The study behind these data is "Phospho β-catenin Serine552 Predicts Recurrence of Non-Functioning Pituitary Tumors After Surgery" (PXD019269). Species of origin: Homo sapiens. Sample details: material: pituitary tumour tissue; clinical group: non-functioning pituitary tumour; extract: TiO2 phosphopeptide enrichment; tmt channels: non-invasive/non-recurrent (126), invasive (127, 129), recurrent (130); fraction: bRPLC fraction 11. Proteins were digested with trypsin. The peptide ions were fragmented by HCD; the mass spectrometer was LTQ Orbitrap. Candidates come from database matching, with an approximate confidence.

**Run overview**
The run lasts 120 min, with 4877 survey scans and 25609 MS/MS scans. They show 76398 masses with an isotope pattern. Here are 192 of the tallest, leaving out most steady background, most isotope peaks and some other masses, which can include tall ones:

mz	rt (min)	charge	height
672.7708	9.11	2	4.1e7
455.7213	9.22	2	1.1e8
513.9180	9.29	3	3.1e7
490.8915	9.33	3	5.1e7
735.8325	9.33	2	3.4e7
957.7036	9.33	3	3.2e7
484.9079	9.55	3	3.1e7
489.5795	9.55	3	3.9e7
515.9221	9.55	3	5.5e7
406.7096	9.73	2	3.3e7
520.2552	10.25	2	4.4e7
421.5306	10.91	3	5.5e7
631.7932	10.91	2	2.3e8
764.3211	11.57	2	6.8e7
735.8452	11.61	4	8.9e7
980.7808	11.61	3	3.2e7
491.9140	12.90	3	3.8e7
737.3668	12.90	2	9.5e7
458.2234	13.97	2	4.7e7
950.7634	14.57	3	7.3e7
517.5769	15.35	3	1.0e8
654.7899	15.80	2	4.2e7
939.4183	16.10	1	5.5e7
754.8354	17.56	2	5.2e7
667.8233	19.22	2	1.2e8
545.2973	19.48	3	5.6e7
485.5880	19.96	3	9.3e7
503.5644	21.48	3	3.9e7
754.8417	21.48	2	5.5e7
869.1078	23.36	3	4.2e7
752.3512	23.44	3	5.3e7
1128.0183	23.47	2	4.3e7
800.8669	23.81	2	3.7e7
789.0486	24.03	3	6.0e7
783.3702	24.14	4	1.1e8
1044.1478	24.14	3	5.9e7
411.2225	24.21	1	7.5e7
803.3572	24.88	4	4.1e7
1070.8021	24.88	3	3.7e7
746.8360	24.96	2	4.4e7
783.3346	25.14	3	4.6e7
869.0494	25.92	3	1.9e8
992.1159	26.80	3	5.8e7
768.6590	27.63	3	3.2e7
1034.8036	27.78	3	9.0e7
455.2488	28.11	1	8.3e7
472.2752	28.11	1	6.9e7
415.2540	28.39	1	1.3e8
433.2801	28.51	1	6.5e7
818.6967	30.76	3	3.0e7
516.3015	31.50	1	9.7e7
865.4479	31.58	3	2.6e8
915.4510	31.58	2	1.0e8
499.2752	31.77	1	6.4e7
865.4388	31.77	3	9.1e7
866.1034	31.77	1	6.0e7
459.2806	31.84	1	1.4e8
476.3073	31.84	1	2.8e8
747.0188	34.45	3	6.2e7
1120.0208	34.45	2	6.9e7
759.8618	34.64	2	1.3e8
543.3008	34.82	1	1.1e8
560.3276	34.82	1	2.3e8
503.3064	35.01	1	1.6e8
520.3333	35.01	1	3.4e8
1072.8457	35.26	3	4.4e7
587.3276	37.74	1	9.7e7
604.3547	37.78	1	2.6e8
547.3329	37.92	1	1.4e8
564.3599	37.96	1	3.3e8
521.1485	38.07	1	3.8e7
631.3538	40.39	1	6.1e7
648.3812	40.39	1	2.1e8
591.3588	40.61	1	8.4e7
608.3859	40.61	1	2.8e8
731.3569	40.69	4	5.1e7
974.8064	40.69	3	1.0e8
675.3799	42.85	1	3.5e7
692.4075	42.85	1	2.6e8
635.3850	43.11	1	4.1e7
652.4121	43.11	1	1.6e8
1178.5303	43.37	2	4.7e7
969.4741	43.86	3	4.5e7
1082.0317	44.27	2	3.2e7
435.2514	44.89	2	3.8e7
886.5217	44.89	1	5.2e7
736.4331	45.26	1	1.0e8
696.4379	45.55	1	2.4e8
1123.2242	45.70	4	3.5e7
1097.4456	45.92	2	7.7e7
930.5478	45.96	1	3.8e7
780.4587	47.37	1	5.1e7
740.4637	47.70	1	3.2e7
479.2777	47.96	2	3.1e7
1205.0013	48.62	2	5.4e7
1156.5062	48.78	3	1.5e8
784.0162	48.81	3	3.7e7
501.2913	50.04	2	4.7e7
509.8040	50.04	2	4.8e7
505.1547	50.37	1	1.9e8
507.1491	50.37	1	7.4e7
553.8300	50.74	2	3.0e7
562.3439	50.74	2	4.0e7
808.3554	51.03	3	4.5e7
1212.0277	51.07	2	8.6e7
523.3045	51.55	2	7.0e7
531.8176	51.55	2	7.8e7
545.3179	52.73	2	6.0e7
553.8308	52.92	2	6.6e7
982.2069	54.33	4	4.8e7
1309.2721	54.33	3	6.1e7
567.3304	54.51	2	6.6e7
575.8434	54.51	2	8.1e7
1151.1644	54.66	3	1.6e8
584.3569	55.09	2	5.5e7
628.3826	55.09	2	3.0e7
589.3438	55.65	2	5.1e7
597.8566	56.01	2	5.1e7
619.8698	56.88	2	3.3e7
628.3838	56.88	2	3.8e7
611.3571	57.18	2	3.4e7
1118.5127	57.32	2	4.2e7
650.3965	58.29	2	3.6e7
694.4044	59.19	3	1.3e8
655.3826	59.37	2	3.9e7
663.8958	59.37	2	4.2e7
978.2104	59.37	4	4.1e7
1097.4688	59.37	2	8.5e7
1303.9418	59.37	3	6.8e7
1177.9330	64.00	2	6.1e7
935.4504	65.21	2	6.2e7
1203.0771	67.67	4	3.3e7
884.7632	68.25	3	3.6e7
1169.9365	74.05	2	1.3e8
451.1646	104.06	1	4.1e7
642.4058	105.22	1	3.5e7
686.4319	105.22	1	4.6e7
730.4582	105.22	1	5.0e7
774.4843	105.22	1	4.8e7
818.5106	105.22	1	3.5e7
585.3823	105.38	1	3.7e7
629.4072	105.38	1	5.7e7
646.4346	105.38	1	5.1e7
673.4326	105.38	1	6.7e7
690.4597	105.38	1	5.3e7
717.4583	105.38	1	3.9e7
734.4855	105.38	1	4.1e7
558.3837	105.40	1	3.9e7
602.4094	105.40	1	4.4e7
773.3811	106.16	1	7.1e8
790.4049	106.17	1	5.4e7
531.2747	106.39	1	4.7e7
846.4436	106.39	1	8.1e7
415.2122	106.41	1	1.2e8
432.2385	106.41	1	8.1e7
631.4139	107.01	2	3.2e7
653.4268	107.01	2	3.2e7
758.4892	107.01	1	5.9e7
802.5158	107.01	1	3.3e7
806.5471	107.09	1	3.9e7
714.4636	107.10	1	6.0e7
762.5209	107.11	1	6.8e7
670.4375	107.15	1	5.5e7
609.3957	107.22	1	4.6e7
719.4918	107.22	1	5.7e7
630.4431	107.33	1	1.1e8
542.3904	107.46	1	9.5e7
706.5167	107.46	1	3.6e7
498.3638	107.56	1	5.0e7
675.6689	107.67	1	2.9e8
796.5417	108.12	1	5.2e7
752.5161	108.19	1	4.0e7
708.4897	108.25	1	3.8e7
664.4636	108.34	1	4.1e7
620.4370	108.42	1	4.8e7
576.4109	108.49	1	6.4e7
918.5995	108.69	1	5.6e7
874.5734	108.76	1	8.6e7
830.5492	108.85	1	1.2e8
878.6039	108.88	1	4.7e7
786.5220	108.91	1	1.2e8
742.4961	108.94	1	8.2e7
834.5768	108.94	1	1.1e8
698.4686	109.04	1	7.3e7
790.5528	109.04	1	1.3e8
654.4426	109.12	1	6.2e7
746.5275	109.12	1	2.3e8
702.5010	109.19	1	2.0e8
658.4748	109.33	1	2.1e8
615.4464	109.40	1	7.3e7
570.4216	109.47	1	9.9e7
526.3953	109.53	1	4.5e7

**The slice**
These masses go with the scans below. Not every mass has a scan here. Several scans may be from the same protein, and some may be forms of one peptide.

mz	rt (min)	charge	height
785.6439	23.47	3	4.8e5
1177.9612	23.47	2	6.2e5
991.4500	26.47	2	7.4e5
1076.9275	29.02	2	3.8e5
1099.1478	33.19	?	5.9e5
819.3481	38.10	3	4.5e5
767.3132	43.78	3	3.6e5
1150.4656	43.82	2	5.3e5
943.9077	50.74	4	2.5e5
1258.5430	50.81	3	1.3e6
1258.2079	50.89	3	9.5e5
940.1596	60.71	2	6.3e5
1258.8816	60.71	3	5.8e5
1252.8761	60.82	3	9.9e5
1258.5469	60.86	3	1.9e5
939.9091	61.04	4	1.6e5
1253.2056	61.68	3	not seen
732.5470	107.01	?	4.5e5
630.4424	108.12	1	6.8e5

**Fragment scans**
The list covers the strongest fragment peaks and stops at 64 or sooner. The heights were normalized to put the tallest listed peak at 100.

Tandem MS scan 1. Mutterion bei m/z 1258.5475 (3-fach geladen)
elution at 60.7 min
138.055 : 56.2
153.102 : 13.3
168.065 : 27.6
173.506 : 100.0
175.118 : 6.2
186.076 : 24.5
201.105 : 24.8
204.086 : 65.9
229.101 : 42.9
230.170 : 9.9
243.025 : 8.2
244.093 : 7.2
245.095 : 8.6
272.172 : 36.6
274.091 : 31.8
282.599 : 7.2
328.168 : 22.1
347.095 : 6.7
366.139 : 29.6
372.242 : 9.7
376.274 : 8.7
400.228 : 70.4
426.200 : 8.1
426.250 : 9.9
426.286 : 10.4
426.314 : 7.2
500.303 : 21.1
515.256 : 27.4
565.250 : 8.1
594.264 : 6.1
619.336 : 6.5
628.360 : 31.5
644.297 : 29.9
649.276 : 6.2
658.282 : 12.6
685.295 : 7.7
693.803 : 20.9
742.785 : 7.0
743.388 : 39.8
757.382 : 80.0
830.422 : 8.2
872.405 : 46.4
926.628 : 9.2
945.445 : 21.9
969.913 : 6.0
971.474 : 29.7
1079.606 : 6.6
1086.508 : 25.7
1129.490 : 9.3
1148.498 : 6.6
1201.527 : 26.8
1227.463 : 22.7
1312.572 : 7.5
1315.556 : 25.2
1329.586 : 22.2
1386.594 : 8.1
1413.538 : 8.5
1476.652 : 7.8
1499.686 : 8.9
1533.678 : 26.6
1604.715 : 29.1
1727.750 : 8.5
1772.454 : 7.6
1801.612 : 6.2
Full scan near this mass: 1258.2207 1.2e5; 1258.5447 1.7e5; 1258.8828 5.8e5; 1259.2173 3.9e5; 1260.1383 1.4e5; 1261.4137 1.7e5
Best candidate: [TMT6plex]-AAQQDSDS[Phospho]DGEALGGNPM[Oxidation]VAGFQDDVDLEDQPR selected as M+1
Confidence: leaning, 80%
Close rivals: [TMT6plex]-AAQQDSDS[Phospho]DGEALGGNP[Oxidation]MVAGFQDDVDLEDQPR selected as M+1 - doubtful, 20%
These differ only in where the modification sits.
Source protein: Rab-like protein 6 (RABL6, Q3YEC7)
Fragment annotation, taking the likeliest candidate: 175.12 (y1); 230.17 (intact tag); 244.09 (int QD); 245.10 (int PM[Oxidation]); 272.17 (y2); 372.24 (b2); 400.23 (y3); 500.30 (b3); 515.26 (y4); 628.36 (b4); 644.30 (y5); 743.39 (b5); 757.38 (y6); 830.42 (b6); 872.41 (y7); 945.45 (b7); 971.47 (y8); 1086.51 (y9); 1129.49 (b9-H3PO4); 1201.53 (y10); 1227.46 (b9); 1312.57 (y11-NH3); 1315.56 (b11-H3PO4); 1329.59 (y11); 1386.59 (b12-H3PO4); 1413.54 (b11); 1476.65 (y12); 1499.69 (b13-H3PO4); 1533.68 (y13); 1604.72 (y14); 1727.75 (b16-H3PO4)

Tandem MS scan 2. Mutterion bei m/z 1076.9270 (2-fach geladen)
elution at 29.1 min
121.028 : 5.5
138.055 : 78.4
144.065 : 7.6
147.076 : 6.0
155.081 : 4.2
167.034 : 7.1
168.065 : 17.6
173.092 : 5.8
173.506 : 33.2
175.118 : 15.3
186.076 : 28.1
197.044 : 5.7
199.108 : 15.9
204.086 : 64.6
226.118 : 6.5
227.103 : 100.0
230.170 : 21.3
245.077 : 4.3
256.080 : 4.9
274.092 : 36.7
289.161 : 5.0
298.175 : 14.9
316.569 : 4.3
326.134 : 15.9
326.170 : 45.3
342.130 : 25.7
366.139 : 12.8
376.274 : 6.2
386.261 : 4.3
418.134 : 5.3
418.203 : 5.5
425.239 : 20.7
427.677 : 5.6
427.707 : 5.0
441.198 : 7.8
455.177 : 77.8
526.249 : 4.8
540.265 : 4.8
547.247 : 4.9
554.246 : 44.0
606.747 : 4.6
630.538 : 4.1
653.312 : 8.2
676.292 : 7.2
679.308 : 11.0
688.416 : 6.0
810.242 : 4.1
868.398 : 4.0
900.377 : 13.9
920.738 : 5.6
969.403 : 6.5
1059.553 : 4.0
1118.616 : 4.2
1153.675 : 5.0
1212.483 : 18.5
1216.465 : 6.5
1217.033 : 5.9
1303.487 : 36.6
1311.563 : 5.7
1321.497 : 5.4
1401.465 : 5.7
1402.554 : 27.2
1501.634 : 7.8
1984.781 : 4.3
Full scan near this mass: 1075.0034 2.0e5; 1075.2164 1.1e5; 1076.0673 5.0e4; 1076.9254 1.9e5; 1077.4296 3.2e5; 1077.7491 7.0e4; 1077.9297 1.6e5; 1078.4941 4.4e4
Best candidate: [Acetyl]-ADPEVVVSSC[Carbamidomethyl]S[Phospho]SHEEENR
Confidence: fairly confident, 90%
Close rivals: [Acetyl]-ADPEVVVSS[Phospho]C[Carbamidomethyl]SSHEEENR - doubtful, 5%
These differ only in where the modification sits.
Source protein: Mucolipin-3 (MCOLN3, Q8TDD5)
Fragment annotation, taking the likeliest candidate: 175.12 (y1); 289.16 (y2); 326.13 (b3); 326.17 (int PEV); 342.13 (int DPE); 418.20 (y3); 425.24 (int PEVV); 441.20 (int DPEV); 455.18 (b4); 526.25 (a5); 547.25 (y4); 554.25 (b5); 653.31 (b6); 676.29 (y5); 900.38 (y7); 969.40 (y8-H3PO4); 1216.47 (y10-H3PO4); 1303.49 (y11-H3PO4); 1401.47 (y11); 1402.55 (y12-H3PO4); 1501.63 (y13-H3PO4)

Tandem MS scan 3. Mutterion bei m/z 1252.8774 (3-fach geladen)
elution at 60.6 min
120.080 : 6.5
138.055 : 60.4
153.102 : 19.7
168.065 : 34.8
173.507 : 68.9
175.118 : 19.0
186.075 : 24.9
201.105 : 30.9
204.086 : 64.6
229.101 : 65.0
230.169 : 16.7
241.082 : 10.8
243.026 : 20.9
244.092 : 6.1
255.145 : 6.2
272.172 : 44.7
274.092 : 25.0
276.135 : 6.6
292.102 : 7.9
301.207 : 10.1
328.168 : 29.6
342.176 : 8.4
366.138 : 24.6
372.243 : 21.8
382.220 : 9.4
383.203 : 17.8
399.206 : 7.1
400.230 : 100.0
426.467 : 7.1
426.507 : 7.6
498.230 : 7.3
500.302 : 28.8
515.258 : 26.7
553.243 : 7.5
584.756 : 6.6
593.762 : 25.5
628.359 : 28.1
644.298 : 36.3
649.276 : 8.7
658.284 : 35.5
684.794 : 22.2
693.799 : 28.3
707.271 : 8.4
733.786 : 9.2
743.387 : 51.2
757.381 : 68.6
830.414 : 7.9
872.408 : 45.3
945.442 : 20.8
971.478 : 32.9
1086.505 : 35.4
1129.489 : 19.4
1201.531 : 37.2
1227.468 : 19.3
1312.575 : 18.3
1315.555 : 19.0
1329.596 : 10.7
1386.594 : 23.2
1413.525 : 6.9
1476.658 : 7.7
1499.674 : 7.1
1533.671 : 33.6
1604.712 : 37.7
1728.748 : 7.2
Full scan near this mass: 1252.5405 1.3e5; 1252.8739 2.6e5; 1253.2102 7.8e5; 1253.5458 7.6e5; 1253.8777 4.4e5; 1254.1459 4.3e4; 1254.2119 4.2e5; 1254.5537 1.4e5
Best candidate: [TMT6plex]-AAQQDSDS[Phospho]DGEALGGNPMVAGFQDDVDLEDQPR
Confidence: confident, 98%
Source protein: Rab-like protein 6 (RABL6, Q3YEC7)
Fragment annotation: 120.08 (F immonium); 175.12 (y1); 201.11 (int PM-CO); 229.10 (int PM); 230.17 (intact tag); 244.09 (int QD); 255.15 (y2-NH3); 272.17 (y2); 276.14 (int FQ); 301.21 (b1); 328.17 (int PMV); 342.18 (int LGGN); 372.24 (b2); 382.22 (y3-H2O); 383.20 (y3-NH3); 399.21 (int PMVA); 400.23 (y3); 498.23 (y4-NH3); 500.30 (b3); 515.26 (y4); 628.36 (b4); 644.30 (y5); 743.39 (b5); 757.38 (y6); 830.41 (b6); 872.41 (y7); 945.44 (b7); 971.48 (y8); 1086.51 (y9); 1129.49 (b9-H3PO4); 1201.53 (y10); 1227.47 (b9); 1315.56 (b11-H3PO4); 1329.60 (y11); 1386.59 (b12-H3PO4); 1413.53 (b11); 1476.66 (y12); 1499.67 (b13-H3PO4); 1533.67 (y13); 1604.71 (y14)

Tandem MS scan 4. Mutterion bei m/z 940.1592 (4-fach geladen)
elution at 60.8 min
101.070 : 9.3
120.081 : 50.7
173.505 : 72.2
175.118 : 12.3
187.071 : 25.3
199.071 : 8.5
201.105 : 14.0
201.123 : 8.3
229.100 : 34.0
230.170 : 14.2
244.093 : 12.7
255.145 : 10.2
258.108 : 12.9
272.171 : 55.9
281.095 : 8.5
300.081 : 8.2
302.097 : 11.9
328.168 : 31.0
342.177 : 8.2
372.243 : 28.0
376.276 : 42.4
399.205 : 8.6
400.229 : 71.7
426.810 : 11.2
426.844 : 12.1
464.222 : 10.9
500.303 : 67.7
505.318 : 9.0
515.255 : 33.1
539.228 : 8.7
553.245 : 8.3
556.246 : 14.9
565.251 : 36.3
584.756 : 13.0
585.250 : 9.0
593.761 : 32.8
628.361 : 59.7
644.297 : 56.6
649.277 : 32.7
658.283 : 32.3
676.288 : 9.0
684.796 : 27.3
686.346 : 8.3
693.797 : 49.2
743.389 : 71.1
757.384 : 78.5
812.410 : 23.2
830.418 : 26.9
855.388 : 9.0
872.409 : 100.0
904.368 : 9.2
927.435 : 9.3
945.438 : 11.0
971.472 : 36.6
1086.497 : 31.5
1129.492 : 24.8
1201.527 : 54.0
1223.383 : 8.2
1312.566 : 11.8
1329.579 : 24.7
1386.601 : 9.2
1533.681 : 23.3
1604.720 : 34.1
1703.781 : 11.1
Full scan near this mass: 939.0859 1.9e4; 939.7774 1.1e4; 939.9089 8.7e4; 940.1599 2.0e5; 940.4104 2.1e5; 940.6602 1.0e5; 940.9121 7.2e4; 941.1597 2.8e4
Best candidate: [TMT6plex]-AAQQDSDS[Phospho]DGEALGGNPMVAGFQDDVDLEDQPR selected as M+1
Confidence: fairly confident, 95%
Source protein: Rab-like protein 6 (RABL6, Q3YEC7)
Fragment annotation: 101.07 (Q immonium); 120.08 (F immonium); 175.12 (y1); 187.07 (int GE); 201.11 (int PM-CO); 229.10 (int PM); 230.17 (intact tag); 244.09 (int QD); 255.15 (y2-NH3); 258.11 (int GEA); 272.17 (y2); 302.10 (int DGE); 328.17 (int PMV); 342.18 (int LGGN); 372.24 (b2); 399.21 (int PMVA); 400.23 (y3); 500.30 (b3); 515.26 (y4); 628.36 (b4); 644.30 (y5); 743.39 (b5); 757.38 (y6); 812.41 (b6-H2O); 830.42 (b6); 855.39 (y7-NH3); 872.41 (y7); 927.44 (b7-H2O); 945.44 (b7); 971.47 (y8); 1086.50 (y9); 1129.49 (b9-H3PO4); 1201.53 (y10); 1312.57 (y11-NH3); 1329.58 (y11); 1386.60 (b12-H3PO4); 1533.68 (y13); 1604.72 (y14); 1703.78 (y15)

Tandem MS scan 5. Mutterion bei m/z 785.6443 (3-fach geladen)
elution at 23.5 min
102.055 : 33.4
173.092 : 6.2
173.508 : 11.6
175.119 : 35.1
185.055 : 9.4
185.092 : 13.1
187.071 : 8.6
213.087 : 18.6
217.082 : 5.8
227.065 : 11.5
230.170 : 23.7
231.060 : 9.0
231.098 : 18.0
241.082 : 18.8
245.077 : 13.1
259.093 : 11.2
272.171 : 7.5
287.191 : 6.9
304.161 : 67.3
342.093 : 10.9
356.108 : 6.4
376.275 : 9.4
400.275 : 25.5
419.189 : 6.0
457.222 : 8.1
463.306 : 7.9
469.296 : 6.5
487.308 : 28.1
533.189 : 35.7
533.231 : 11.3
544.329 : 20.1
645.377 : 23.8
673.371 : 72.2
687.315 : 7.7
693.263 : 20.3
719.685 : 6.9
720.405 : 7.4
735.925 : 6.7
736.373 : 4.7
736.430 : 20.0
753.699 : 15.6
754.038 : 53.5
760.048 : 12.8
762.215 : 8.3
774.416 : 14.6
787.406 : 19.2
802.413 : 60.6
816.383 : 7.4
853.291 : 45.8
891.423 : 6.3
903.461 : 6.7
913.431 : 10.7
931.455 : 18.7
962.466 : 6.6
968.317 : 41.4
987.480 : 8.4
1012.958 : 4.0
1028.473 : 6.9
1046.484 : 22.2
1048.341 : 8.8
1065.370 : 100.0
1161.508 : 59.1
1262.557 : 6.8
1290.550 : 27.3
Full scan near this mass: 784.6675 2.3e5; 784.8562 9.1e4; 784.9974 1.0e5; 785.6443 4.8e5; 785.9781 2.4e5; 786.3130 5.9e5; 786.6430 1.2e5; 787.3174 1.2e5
Best candidate: [TMT6plex]-GLSGEEEDDEPDC[Carbamidomethyl]C[Carbamidomethyl]NDER
Confidence: confident, 99%
Source protein: Putative ATP-dependent RNA helicase DHX57 (DHX57, Q6P158)
Fragment annotation: 102.06 (E immonium); 175.12 (y1); 185.09 (int PD-CO); 187.07 (int GE); 213.09 (int PD); 217.08 (int ED-CO); 227.07 (int ED-H2O); 230.17 (intact tag); 231.06 (int DD); 231.10 (int EE-CO); 241.08 (int EE-H2O); 245.08 (int ED); 259.09 (int EE); 287.19 (b1); 304.16 (y2); 400.28 (b2); 419.19 (y3); 469.30 (b3-H2O); 487.31 (b3); 533.19 (y8(2+)); 533.23 (y4); 544.33 (b4); 645.38 (a5); 673.37 (b5); 693.26 (y5); 762.22 (int PDC[Carbamidomethyl]C[Carbamidomethyl]ND); 774.42 (a6); 802.41 (b6); 853.29 (y6); 903.46 (a7); 931.46 (b7); 968.32 (y7); 1028.47 (b8-H2O); 1046.48 (b8); 1048.34 (y8-NH3); 1065.37 (y8); 1161.51 (b9); 1262.56 (a10); 1290.55 (b10)

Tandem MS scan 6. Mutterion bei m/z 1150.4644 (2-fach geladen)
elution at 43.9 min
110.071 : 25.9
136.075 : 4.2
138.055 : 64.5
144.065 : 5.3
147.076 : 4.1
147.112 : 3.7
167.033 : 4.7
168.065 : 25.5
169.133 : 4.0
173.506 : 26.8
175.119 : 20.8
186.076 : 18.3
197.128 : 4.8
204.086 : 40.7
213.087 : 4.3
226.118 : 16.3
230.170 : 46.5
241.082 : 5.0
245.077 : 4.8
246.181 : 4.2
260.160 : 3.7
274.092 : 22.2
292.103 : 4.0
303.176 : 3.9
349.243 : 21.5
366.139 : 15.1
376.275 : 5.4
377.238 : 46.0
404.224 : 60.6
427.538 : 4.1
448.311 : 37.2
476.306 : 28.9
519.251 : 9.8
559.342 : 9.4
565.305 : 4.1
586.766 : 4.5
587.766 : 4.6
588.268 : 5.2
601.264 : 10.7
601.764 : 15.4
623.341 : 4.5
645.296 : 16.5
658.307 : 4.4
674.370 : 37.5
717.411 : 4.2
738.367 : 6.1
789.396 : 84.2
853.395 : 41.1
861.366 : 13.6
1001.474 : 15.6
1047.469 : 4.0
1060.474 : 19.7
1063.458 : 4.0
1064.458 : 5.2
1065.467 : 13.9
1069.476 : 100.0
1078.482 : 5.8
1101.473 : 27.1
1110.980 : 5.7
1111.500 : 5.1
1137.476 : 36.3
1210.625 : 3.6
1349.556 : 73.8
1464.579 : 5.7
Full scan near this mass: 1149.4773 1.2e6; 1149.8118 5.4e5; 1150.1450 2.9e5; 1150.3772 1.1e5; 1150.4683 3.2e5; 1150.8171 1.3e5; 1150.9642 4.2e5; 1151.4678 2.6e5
Best candidate: [TMT6plex]-FVM[Oxidation]DDPDFESEGS[Phospho]DTQR
Confidence: confident, 98%
Source protein: Rab-like protein 6 (RABL6, Q3YEC7)
Fragment annotation: 175.12 (y1); 213.09 (int DP); 230.17 (intact tag); 303.18 (y2); 349.24 (a1); 377.24 (b1); 404.22 (y3); 448.31 (a2); 476.31 (b2); 519.25 (y4); 559.34 (b3-CH4SO); 588.27 (y5-H3PO4); 623.34 (b3); 645.30 (y6-H3PO4); 674.37 (b4-CH4SO); 738.37 (b4); 789.40 (b5-CH4SO); 853.40 (b5); 861.37 (y8-H3PO4); 1001.47 (b7-CH4SO); 1047.47 (b7-H2O); 1065.47 (b7); 1101.47 (prec-H3PO4(2+)); 1137.48 (y10-H3PO4); 1349.56 (y12-H3PO4); 1464.58 (y13-H3PO4)

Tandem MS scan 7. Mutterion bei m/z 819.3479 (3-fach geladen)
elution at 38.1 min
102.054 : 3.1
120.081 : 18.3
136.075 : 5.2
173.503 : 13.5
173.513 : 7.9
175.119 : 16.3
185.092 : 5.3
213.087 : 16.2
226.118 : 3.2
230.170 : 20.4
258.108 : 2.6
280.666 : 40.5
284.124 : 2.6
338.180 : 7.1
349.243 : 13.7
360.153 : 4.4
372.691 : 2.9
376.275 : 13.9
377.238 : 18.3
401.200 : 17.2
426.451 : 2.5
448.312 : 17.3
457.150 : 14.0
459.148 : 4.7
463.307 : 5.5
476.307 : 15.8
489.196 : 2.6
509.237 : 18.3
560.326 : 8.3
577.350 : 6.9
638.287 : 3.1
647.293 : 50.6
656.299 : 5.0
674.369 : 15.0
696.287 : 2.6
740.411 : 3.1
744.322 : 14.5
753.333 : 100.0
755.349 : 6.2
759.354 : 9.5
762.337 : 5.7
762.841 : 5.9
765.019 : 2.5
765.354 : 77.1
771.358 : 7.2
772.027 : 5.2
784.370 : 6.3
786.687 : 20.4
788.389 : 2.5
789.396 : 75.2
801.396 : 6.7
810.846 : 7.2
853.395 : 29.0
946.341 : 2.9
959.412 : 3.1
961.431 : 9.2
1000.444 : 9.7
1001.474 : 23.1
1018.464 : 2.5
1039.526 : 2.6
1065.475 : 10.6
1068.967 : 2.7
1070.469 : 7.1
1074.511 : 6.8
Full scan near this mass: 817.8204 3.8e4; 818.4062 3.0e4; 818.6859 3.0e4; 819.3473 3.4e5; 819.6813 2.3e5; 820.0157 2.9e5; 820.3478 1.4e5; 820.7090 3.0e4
Against scan 6, this peptide measures about 156.11 Da heavier. The peaks in common include that scan's b1, b2, b5, b7 and y1. Moved by the same mass: scan 6's y3 to 560.33 (y4 here).
Best candidate: [TMT6plex]-FVM[Oxidation]DDPDFESEGS[Phospho]DTQRR
Confidence: confident, 98%
Source protein: Rab-like protein 6 (RABL6, Q3YEC7)
Fragment annotation: 102.05 (E immonium); 120.08 (F immonium); 175.12 (y1); 185.09 (int DP-CO); 213.09 (int DP); 230.17 (intact tag); 280.67 (y4(2+)); 338.18 (y5(2+)); 349.24 (a1); 360.15 (int PDF); 372.69 (y6-H3PO4(2+)); 377.24 (b1); 401.20 (y7-H3PO4(2+)); 448.31 (a2); 476.31 (b2); 489.20 (int PDFE); 509.24 (y9-H3PO4(2+)); 560.33 (y4); 647.29 (y11-H3PO4(2+)); 674.37 (b4-CH4SO); 696.29 (y11(2+)); 753.33 (y13-H3PO4(2+)); 786.69 (prec-H3PO4(3+)); 789.40 (b5-CH4SO); 801.40 (y7-H3PO4); 810.85 (y14-H3PO4(2+)); 853.40 (b5); 1001.47 (b7-CH4SO); 1065.48 (b7)

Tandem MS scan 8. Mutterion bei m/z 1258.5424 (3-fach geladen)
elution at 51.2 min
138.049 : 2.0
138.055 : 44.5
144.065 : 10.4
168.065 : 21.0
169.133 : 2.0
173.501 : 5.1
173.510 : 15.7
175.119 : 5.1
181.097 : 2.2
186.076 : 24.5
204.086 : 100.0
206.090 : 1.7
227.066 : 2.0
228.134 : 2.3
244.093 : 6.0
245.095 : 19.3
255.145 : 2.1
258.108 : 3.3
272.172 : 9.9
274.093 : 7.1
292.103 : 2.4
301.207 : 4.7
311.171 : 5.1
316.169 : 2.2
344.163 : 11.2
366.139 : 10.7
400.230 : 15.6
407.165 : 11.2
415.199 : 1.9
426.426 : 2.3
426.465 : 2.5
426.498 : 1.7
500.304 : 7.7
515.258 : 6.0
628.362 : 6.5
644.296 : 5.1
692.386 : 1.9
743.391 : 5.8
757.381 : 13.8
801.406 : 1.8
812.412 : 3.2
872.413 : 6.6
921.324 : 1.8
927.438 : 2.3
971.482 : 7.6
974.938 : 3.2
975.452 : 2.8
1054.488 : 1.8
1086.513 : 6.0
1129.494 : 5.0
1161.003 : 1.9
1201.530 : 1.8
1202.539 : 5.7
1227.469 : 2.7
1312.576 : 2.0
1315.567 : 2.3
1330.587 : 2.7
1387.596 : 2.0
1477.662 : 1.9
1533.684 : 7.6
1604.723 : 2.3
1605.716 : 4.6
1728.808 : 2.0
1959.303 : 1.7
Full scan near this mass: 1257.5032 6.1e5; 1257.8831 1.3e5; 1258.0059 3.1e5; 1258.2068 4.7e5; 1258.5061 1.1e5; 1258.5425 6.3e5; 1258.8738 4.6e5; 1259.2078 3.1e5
Best candidate: [TMT6plex]-AAQQDS[Phospho]DSDGEALGGNPM[Oxidation]VAGFQDDVDLEDQPR selected as M+1
Confidence: leaning, 65%
Close rivals: [TMT6plex]-AAQQDSDS[Phospho]DGEALGGNPM[Oxidation]VAGFQDDVDLEDQPR selected as M+1 - doubtful, 20%; [TMT6plex]-AAQQDS[Phospho]DSDGEALGGNP[Oxidation]MVAGFQDDVDLEDQPR selected as M+1 - doubtful, 10%
These differ only in where the modification sits.
Source protein: Rab-like protein 6 (RABL6, Q3YEC7)
Fragment annotation, taking the likeliest candidate: 175.12 (y1); 228.13 (int LGG); 255.15 (y2-NH3); 258.11 (int GEA); 272.17 (y2); 301.21 (b1); 344.16 (int PM[Oxidation]V); 400.23 (y3); 415.20 (int PM[Oxidation]VA); 500.30 (b3); 515.26 (y4); 628.36 (b4); 644.30 (y5); 743.39 (b5); 757.38 (y6); 812.41 (b6-H3PO4); 872.41 (y7); 927.44 (b7-H3PO4); 971.48 (y8); 1086.51 (y9); 1129.49 (b9-H3PO4); 1201.53 (y10); 1202.54 (y10 M+1); 1227.47 (b9); 1312.58 (y11-NH3); 1315.57 (b11-H3PO4); 1533.68 (y13); 1604.72 (y14); 1605.72 (y14 M+1)

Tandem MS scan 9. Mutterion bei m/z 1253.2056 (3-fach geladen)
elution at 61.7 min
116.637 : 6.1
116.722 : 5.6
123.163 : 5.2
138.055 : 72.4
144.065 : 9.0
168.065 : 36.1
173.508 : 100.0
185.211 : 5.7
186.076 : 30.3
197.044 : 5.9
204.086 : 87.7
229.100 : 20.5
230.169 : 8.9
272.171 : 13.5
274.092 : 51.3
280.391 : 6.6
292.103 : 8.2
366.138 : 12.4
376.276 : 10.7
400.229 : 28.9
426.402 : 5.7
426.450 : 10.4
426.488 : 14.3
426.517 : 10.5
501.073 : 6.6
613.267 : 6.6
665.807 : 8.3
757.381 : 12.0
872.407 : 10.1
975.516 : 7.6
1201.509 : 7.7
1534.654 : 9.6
Best candidate: [TMT6plex]-AAQQDS[Phospho]DSDGEALGGNPMVAGFQ[Deamidated]DDVDLEDQPR
Confidence: doubtful, 35%
Close rivals: [TMT6plex]-AAQQDS[Phospho]DSDGEALGGN[Deamidated]PMVAGFQDDVDLEDQPR - doubtful, 10%
Source protein: Rab-like protein 6 (RABL6, Q3YEC7), if the peptide is right
Fragment annotation, taking the likeliest candidate: 230.17 (intact tag); 272.17 (y2); 400.23 (y3); 757.38 (y6); 872.41 (y7); 1534.65 (y13)

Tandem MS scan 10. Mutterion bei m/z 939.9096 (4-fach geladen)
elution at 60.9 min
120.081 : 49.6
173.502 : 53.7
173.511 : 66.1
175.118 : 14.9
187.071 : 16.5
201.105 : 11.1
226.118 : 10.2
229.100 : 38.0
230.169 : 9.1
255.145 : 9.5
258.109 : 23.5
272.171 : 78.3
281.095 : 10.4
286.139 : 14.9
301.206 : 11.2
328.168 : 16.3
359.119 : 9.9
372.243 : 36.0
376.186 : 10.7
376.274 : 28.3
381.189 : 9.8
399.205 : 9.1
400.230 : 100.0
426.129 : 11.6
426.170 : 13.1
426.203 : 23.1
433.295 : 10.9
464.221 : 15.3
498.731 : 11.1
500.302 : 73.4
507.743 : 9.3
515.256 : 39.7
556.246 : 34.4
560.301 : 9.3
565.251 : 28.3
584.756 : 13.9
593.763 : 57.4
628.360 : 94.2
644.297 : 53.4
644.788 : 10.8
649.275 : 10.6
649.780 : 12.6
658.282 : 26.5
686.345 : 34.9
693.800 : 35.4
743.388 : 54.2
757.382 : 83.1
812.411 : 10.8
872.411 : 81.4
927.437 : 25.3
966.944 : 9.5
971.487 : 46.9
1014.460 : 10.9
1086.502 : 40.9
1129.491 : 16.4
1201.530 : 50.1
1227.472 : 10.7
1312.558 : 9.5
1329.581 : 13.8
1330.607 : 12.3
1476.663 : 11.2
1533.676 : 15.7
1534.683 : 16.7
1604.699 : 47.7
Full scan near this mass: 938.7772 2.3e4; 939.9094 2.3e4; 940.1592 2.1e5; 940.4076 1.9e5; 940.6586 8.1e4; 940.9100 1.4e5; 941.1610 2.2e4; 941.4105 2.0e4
The same neutral mass as scan 3, at another charge and at about the same time. A modification may sit on another residue here, which would move the fragments between the two sites. Recurring here: that scan's y5, y6, y7, y9, y10, y11, y12 and y13.
Best candidate: [TMT6plex]-AAQQDS[Phospho]DSDGEALGGNPMVAGFQDDVDLEDQPR
Confidence: fairly confident, 95%
Close rivals: [TMT6plex]-AAQQDSDS[Phospho]DGEALGGNPMVAGFQDDVDLEDQPR - doubtful, 5%
These differ only in where the modification sits.
Source protein: Rab-like protein 6 (RABL6, Q3YEC7)
Fragment annotation, taking the likeliest candidate: 120.08 (F immonium); 175.12 (y1); 187.07 (int GE); 201.11 (int PM-CO); 226.12 (int QP); 229.10 (int PM); 230.17 (intact tag); 255.15 (y2-NH3); 258.11 (int GEA); 272.17 (y2); 301.21 (b1); 328.17 (int PMV); 359.12 (int QDD); 372.24 (b2); 399.21 (int PMVA); 400.23 (y3); 500.30 (b3); 515.26 (y4); 628.36 (b4); 644.30 (y5); 743.39 (b5); 757.38 (y6); 812.41 (b6-H3PO4); 872.41 (y7); 927.44 (b7-H3PO4); 1014.46 (b8-H3PO4); 1086.50 (y9); 1129.49 (b9-H3PO4); 1201.53 (y10); 1227.47 (b9); 1312.56 (y11-NH3); 1329.58 (y11); 1476.66 (y12); 1533.68 (y13); 1534.68 (y13 M+1)

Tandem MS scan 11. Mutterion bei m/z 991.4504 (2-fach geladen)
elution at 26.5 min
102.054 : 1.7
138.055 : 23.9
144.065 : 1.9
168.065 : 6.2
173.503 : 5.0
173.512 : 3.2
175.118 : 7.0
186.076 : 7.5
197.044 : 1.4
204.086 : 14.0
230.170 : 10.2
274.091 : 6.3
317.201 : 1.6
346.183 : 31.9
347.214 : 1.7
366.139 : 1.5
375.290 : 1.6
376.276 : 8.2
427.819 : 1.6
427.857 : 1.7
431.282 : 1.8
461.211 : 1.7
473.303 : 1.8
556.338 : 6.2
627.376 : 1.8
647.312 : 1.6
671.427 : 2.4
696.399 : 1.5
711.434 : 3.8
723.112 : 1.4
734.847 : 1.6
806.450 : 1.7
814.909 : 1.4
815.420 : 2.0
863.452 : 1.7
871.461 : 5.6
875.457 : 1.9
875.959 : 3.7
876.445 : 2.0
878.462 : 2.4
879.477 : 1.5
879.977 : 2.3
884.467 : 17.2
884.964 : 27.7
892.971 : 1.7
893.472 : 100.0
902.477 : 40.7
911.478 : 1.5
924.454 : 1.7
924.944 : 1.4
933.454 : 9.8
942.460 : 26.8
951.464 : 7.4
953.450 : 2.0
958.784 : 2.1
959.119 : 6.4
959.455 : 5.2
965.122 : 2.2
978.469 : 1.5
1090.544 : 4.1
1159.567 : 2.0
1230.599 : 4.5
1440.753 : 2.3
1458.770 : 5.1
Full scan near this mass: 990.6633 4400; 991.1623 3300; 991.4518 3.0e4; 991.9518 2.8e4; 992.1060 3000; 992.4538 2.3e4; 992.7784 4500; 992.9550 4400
Best candidate: [TMT6plex]-SRT[Phospho]AS[Phospho]LTSAASVDGNR
Confidence: tentative, 55%
Close rivals: [TMT6plex]-SRT[Phospho]ASLTS[Phospho]AASVDGNR - doubtful, 25%; [TMT6plex]-SRT[Phospho]ASLT[Phospho]SAASVDGNR - doubtful, 10%
These differ only in where the modification sits.
Source protein: Protein NDRG2 (NDRG2, Q9UN36)
Fragment annotation, taking the likeliest candidate: 175.12 (y1); 230.17 (intact tag); 317.20 (b1); 346.18 (y3); 461.21 (y4); 473.30 (b2); 556.34 (b3-H3PO4); 627.38 (b4-H3PO4); 647.31 (y6); 942.46 (prec-H3PO4(2+)); 959.46 (y10-H2O); 1090.54 (y11); 1159.57 (y12-H3PO4); 1230.60 (y13-H3PO4)

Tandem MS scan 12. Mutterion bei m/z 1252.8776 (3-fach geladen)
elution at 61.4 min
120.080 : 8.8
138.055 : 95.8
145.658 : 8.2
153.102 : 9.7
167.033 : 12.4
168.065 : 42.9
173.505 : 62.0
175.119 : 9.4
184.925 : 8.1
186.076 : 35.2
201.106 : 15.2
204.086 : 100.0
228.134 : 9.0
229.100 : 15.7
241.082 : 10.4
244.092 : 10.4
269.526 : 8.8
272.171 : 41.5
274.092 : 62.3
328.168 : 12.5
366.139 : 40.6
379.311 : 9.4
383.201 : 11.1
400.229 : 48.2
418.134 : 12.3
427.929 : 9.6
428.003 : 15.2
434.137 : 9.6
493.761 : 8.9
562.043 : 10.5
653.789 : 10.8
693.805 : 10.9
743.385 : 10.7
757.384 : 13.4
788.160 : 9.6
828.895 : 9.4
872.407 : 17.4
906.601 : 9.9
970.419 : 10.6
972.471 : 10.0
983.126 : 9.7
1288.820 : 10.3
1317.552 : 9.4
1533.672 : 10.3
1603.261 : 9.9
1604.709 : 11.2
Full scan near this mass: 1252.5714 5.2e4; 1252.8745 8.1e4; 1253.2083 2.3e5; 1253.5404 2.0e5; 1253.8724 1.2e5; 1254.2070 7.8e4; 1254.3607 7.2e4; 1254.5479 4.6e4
The same precursor as scan 3. A modification may sit on another residue here, which would move the fragments between the two sites. The peaks in common include that scan's b5, y1, y2, y3, y6, y7, y13 and y14.
Best candidate: [TMT6plex]-AAQQDS[Phospho]DSDGEALGGNPMVAGFQDDVDLEDQPR
Confidence: leaning, 70%
Close rivals: [TMT6plex]-AAQQDSDS[Phospho]DGEALGGNPMVAGFQDDVDLEDQPR - doubtful, 20%
These differ only in where the modification sits.
Source protein: Rab-like protein 6 (RABL6, Q3YEC7)
Fragment annotation, taking the likeliest candidate: 120.08 (F immonium); 175.12 (y1); 272.17 (y2); 383.20 (y3-NH3); 400.23 (y3); 743.39 (b5); 757.38 (y6); 872.41 (y7); 1533.67 (y13); 1604.71 (y14)

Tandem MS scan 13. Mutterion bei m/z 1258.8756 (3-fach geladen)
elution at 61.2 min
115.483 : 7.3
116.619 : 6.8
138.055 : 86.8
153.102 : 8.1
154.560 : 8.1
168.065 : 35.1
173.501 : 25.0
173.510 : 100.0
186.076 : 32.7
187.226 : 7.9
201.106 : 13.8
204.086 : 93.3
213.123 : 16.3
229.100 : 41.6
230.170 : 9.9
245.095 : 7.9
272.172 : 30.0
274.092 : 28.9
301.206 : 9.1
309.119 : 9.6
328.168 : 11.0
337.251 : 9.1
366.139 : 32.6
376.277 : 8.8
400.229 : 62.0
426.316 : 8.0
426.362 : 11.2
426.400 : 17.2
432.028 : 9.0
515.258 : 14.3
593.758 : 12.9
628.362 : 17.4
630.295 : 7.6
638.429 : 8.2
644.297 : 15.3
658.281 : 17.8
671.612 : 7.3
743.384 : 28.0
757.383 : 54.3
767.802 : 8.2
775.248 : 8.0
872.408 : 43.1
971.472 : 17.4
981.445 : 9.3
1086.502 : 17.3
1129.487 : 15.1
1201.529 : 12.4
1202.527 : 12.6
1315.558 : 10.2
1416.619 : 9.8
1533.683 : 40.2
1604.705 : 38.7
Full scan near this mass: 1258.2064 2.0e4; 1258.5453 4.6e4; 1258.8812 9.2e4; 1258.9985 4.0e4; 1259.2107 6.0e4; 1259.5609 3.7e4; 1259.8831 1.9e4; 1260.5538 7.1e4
Best candidate: [TMT6plex]-AAQQDS[Phospho]DSDGEALGGNPM[Oxidation]VAGFQDDVDLEDQPR selected as M+2
Confidence: tentative, 60%
Close rivals: [TMT6plex]-AAQQDSDS[Phospho]DGEALGGNPM[Oxidation]VAGFQDDVDLEDQPR selected as M+2 - doubtful, 25%; [TMT6plex]-AAQQDS[Phospho]DSDGEALGGNP[Oxidation]MVAGFQDDVDLEDQPR selected as M+2 - doubtful, 15%
These differ only in where the modification sits.
Source protein: Rab-like protein 6 (RABL6, Q3YEC7)
Fragment annotation, taking the likeliest candidate: 230.17 (intact tag); 272.17 (y2); 301.21 (b1); 400.23 (y3); 515.26 (y4); 628.36 (b4); 644.30 (y5); 743.38 (b5); 757.38 (y6); 872.41 (y7); 971.47 (y8); 1086.50 (y9); 1129.49 (b9-H3PO4); 1201.53 (y10); 1202.53 (y10 M+1); 1315.56 (b11-H3PO4); 1533.68 (y13); 1604.71 (y14)

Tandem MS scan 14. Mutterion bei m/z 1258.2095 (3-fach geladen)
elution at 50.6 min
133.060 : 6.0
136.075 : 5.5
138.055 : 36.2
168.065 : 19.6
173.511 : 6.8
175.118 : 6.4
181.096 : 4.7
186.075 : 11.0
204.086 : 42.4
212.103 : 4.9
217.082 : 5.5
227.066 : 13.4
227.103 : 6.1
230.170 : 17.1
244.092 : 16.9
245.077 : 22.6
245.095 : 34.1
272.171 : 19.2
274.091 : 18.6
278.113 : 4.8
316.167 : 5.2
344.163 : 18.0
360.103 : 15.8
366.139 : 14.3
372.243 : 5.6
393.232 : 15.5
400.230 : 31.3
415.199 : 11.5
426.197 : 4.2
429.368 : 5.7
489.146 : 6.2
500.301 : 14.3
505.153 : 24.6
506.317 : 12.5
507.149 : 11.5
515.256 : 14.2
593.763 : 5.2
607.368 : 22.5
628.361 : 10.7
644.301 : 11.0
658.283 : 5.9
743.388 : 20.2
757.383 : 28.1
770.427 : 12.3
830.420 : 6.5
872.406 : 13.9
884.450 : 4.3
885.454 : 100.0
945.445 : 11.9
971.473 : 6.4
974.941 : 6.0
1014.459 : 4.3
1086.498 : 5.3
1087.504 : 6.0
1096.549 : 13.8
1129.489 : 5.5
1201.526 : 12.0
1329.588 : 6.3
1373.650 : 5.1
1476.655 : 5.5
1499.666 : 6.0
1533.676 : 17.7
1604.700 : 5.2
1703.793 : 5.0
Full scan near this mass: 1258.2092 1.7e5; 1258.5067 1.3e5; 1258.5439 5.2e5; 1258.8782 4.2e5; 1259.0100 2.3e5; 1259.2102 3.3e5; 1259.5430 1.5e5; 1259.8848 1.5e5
Compared with scan 3, the neutral mass is about 16.00 Da heavier. Recurring here: that scan's y7, y8, y9, y10, y11, y12, y13 and y14.
Best candidate: [TMT6plex]-AAQQDSDS[Phospho]DGEALGGNPM[Oxidation]VAGFQDDVDLEDQPR
Confidence: confident, 99%
Source protein: Rab-like protein 6 (RABL6, Q3YEC7)
Fragment annotation: 175.12 (y1); 230.17 (intact tag); 272.17 (y2); 344.16 (int PM[Oxidation]V); 372.24 (b2); 400.23 (y3); 415.20 (int PM[Oxidation]VA); 500.30 (b3); 515.26 (y4); 628.36 (b4); 644.30 (y5); 743.39 (b5); 757.38 (y6); 830.42 (b6); 872.41 (y7); 945.45 (b7); 971.47 (y8); 1014.46 (b8-H3PO4); 1086.50 (y9); 1087.50 (y9 M+1); 1129.49 (b9-H3PO4); 1201.53 (y10); 1329.59 (y11); 1476.66 (y12); 1499.67 (b13-H3PO4); 1533.68 (y13); 1604.70 (y14); 1703.79 (y15)

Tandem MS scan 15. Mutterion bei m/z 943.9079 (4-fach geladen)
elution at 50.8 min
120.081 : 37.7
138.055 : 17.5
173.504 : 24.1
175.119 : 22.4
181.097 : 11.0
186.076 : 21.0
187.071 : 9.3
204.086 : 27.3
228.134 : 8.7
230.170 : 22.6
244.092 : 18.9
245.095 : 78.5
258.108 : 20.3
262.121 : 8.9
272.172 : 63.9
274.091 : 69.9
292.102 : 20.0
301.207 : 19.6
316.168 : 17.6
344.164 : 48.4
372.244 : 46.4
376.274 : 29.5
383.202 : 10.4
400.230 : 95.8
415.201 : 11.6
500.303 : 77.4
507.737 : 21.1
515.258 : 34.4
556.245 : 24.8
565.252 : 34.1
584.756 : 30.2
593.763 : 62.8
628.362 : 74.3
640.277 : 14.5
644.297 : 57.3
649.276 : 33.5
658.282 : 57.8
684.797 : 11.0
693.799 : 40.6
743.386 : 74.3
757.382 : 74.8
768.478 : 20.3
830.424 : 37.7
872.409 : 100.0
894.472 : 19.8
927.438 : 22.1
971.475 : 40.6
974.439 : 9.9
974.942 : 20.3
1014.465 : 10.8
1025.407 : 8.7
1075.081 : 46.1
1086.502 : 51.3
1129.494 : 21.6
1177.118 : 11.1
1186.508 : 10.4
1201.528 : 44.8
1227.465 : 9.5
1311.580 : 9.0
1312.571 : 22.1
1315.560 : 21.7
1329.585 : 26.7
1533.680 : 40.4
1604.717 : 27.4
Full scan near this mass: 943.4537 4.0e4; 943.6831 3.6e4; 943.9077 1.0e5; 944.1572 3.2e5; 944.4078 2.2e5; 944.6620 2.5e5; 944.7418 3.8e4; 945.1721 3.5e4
Same neutral mass as scan 14, at another charge and at about the same time. Shared peaks include scan 14's y6, y7, y8, y9, y10, y11, y13 and y14.
Best candidate: [TMT6plex]-AAQQDSDS[Phospho]DGEALGGNPM[Oxidation]VAGFQDDVDLEDQPR
Confidence: tentative, 60%
Close rivals: [TMT6plex]-AAQQDS[Phospho]DSDGEALGGNPM[Oxidation]VAGFQDDVDLEDQPR - tentative, 40%
These differ only in where the modification sits.
Source protein: Rab-like protein 6 (RABL6, Q3YEC7)
Fragment annotation, taking the likeliest candidate: 120.08 (F immonium); 175.12 (y1); 187.07 (int GE); 228.13 (int LGG); 230.17 (intact tag); 244.09 (int QD); 245.10 (int PM[Oxidation]); 258.11 (int GEA); 272.17 (y2); 301.21 (b1); 344.16 (int PM[Oxidation]V); 372.24 (b2); 383.20 (y3-NH3); 400.23 (y3); 415.20 (int PM[Oxidation]VA); 500.30 (b3); 515.26 (y4); 628.36 (b4); 644.30 (y5); 743.39 (b5); 757.38 (y6); 830.42 (b6); 872.41 (y7); 927.44 (b7-H2O); 971.48 (y8); 974.44 (y17(2+)); 974.94 (y17(2+) M+1); 1014.47 (b8-H3PO4); 1086.50 (y9); 1129.49 (b9-H3PO4); 1186.51 (b10-H3PO4); 1201.53 (y10); 1227.47 (b9); 1311.58 (y11-H2O); 1312.57 (y11-NH3); 1315.56 (b11-H3PO4); 1329.59 (y11); 1533.68 (y13); 1604.72 (y14)

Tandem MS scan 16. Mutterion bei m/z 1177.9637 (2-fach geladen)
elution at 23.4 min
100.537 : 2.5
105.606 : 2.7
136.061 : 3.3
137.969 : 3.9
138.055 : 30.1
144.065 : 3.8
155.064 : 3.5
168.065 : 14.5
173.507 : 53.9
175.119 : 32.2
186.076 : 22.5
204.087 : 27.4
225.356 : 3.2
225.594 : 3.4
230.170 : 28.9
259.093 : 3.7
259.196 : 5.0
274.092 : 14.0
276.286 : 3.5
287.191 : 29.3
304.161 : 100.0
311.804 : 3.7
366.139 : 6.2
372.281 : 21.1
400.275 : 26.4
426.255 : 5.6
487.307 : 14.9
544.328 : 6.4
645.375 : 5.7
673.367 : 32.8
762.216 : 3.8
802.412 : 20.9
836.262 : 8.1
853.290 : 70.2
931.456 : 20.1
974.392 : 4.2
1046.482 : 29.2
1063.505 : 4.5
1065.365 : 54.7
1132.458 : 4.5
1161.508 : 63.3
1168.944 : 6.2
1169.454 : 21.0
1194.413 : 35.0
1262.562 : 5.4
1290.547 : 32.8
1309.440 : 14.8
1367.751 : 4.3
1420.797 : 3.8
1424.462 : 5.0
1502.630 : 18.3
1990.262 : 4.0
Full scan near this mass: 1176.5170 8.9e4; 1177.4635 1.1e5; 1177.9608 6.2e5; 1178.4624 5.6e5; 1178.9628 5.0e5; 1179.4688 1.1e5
Same neutral mass as scan 5, in a different charge state and at about the same time. Shared peaks include scan 5's b7, b8, b9, b10, y1, y2, y6 and y8.
Best candidate: [TMT6plex]-GLSGEEEDDEPDC[Carbamidomethyl]C[Carbamidomethyl]NDER
Confidence: confident, 99%
Source protein: Putative ATP-dependent RNA helicase DHX57 (DHX57, Q6P158)
Fragment annotation: 175.12 (y1); 230.17 (intact tag); 259.09 (int EE); 259.20 (a1); 287.19 (b1); 304.16 (y2); 372.28 (a2); 400.28 (b2); 487.31 (b3); 544.33 (b4); 645.38 (a5); 673.37 (b5); 762.22 (int PDC[Carbamidomethyl]C[Carbamidomethyl]ND); 802.41 (b6); 836.26 (y6-NH3); 853.29 (y6); 931.46 (b7); 1046.48 (b8); 1065.37 (y8); 1161.51 (b9); 1169.45 (prec-NH3(2+)); 1194.41 (y9); 1262.56 (a10); 1290.55 (b10); 1309.44 (y10); 1424.46 (y11); 1502.63 (b12)

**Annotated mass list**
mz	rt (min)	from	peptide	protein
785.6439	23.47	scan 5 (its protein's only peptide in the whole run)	[TMT6plex]-GLSGEEEDDEPDC[Carbamidomethyl]C[Carbamidomethyl]NDER	DHX57 (rests on one peptide)
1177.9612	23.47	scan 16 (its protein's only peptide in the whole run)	[TMT6plex]-GLSGEEEDDEPDC[Carbamidomethyl]C[Carbamidomethyl]NDER	DHX57 (rests on one peptide)
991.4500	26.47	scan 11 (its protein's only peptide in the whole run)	[TMT6plex]-SRT[Phospho]AS[Phospho]LTSAASVDGNR (site uncertain)	NDRG2 (rests on one peptide)
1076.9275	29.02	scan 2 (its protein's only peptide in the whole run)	[Acetyl]-ADPEVVVSSC[Carbamidomethyl]S[Phospho]SHEEENR (site uncertain)	MCOLN3 (rests on one peptide)
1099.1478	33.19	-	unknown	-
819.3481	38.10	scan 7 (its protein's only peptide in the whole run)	[TMT6plex]-FVM[Oxidation]DDPDFESEGS[Phospho]DTQRR	RABL6 (rests on one peptide)
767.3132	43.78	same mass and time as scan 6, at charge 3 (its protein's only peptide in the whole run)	[TMT6plex]-FVM[Oxidation]DDPDFESEGS[Phospho]DTQR	RABL6 (rests on one peptide)
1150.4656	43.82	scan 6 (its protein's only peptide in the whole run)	[TMT6plex]-FVM[Oxidation]DDPDFESEGS[Phospho]DTQR	RABL6 (rests on one peptide)
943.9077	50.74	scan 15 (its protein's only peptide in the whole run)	[TMT6plex]-AAQQDSDS[Phospho]DGEALGGNPM[Oxidation]VAGFQDDVDLEDQPR (site uncertain)	RABL6 (rests on one peptide)
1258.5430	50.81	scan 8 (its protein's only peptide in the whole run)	[TMT6plex]-AAQQDS[Phospho]DSDGEALGGNPM[Oxidation]VAGFQDDVDLEDQPR selected as M+1 (site uncertain)	RABL6 (rests on one peptide)
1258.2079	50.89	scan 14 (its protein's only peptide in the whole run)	[TMT6plex]-AAQQDSDS[Phospho]DGEALGGNPM[Oxidation]VAGFQDDVDLEDQPR	RABL6 (rests on one peptide)
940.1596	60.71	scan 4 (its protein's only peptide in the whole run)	[TMT6plex]-AAQQDSDS[Phospho]DGEALGGNPMVAGFQDDVDLEDQPR selected as M+1	RABL6 (rests on one peptide)
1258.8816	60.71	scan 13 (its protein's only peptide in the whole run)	[TMT6plex]-AAQQDS[Phospho]DSDGEALGGNPM[Oxidation]VAGFQDDVDLEDQPR selected as M+2 (site uncertain)	RABL6 (rests on one peptide)
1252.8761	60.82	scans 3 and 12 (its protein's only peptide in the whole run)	[TMT6plex]-AAQQDSDS[Phospho]DGEALGGNPMVAGFQDDVDLEDQPR	RABL6 (rests on one peptide)
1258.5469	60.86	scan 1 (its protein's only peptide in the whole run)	[TMT6plex]-AAQQDSDS[Phospho]DGEALGGNPM[Oxidation]VAGFQDDVDLEDQPR selected as M+1 (site uncertain)	RABL6 (rests on one peptide)
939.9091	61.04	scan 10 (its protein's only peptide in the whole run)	[TMT6plex]-AAQQDS[Phospho]DSDGEALGGNPMVAGFQDDVDLEDQPR (site uncertain)	RABL6 (rests on one peptide)
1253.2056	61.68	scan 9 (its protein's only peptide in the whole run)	[TMT6plex]-AAQQDS[Phospho]DSDGEALGGNPMVAGFQ[Deamidated]DDVDLEDQPR (only a guess)	RABL6, if the peptide is right (rests on one peptide)
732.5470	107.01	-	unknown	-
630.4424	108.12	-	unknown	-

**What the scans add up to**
- Scans 1, 3, 4, 6, 7, 8, 10, 12, 13, 14 and 15: 3 peptides of Rab-like protein 6 (RABL6, Q3YEC7). These scans cover residues 420-452 and 568-585 of its 729 residues. Scan 9 may belong here too.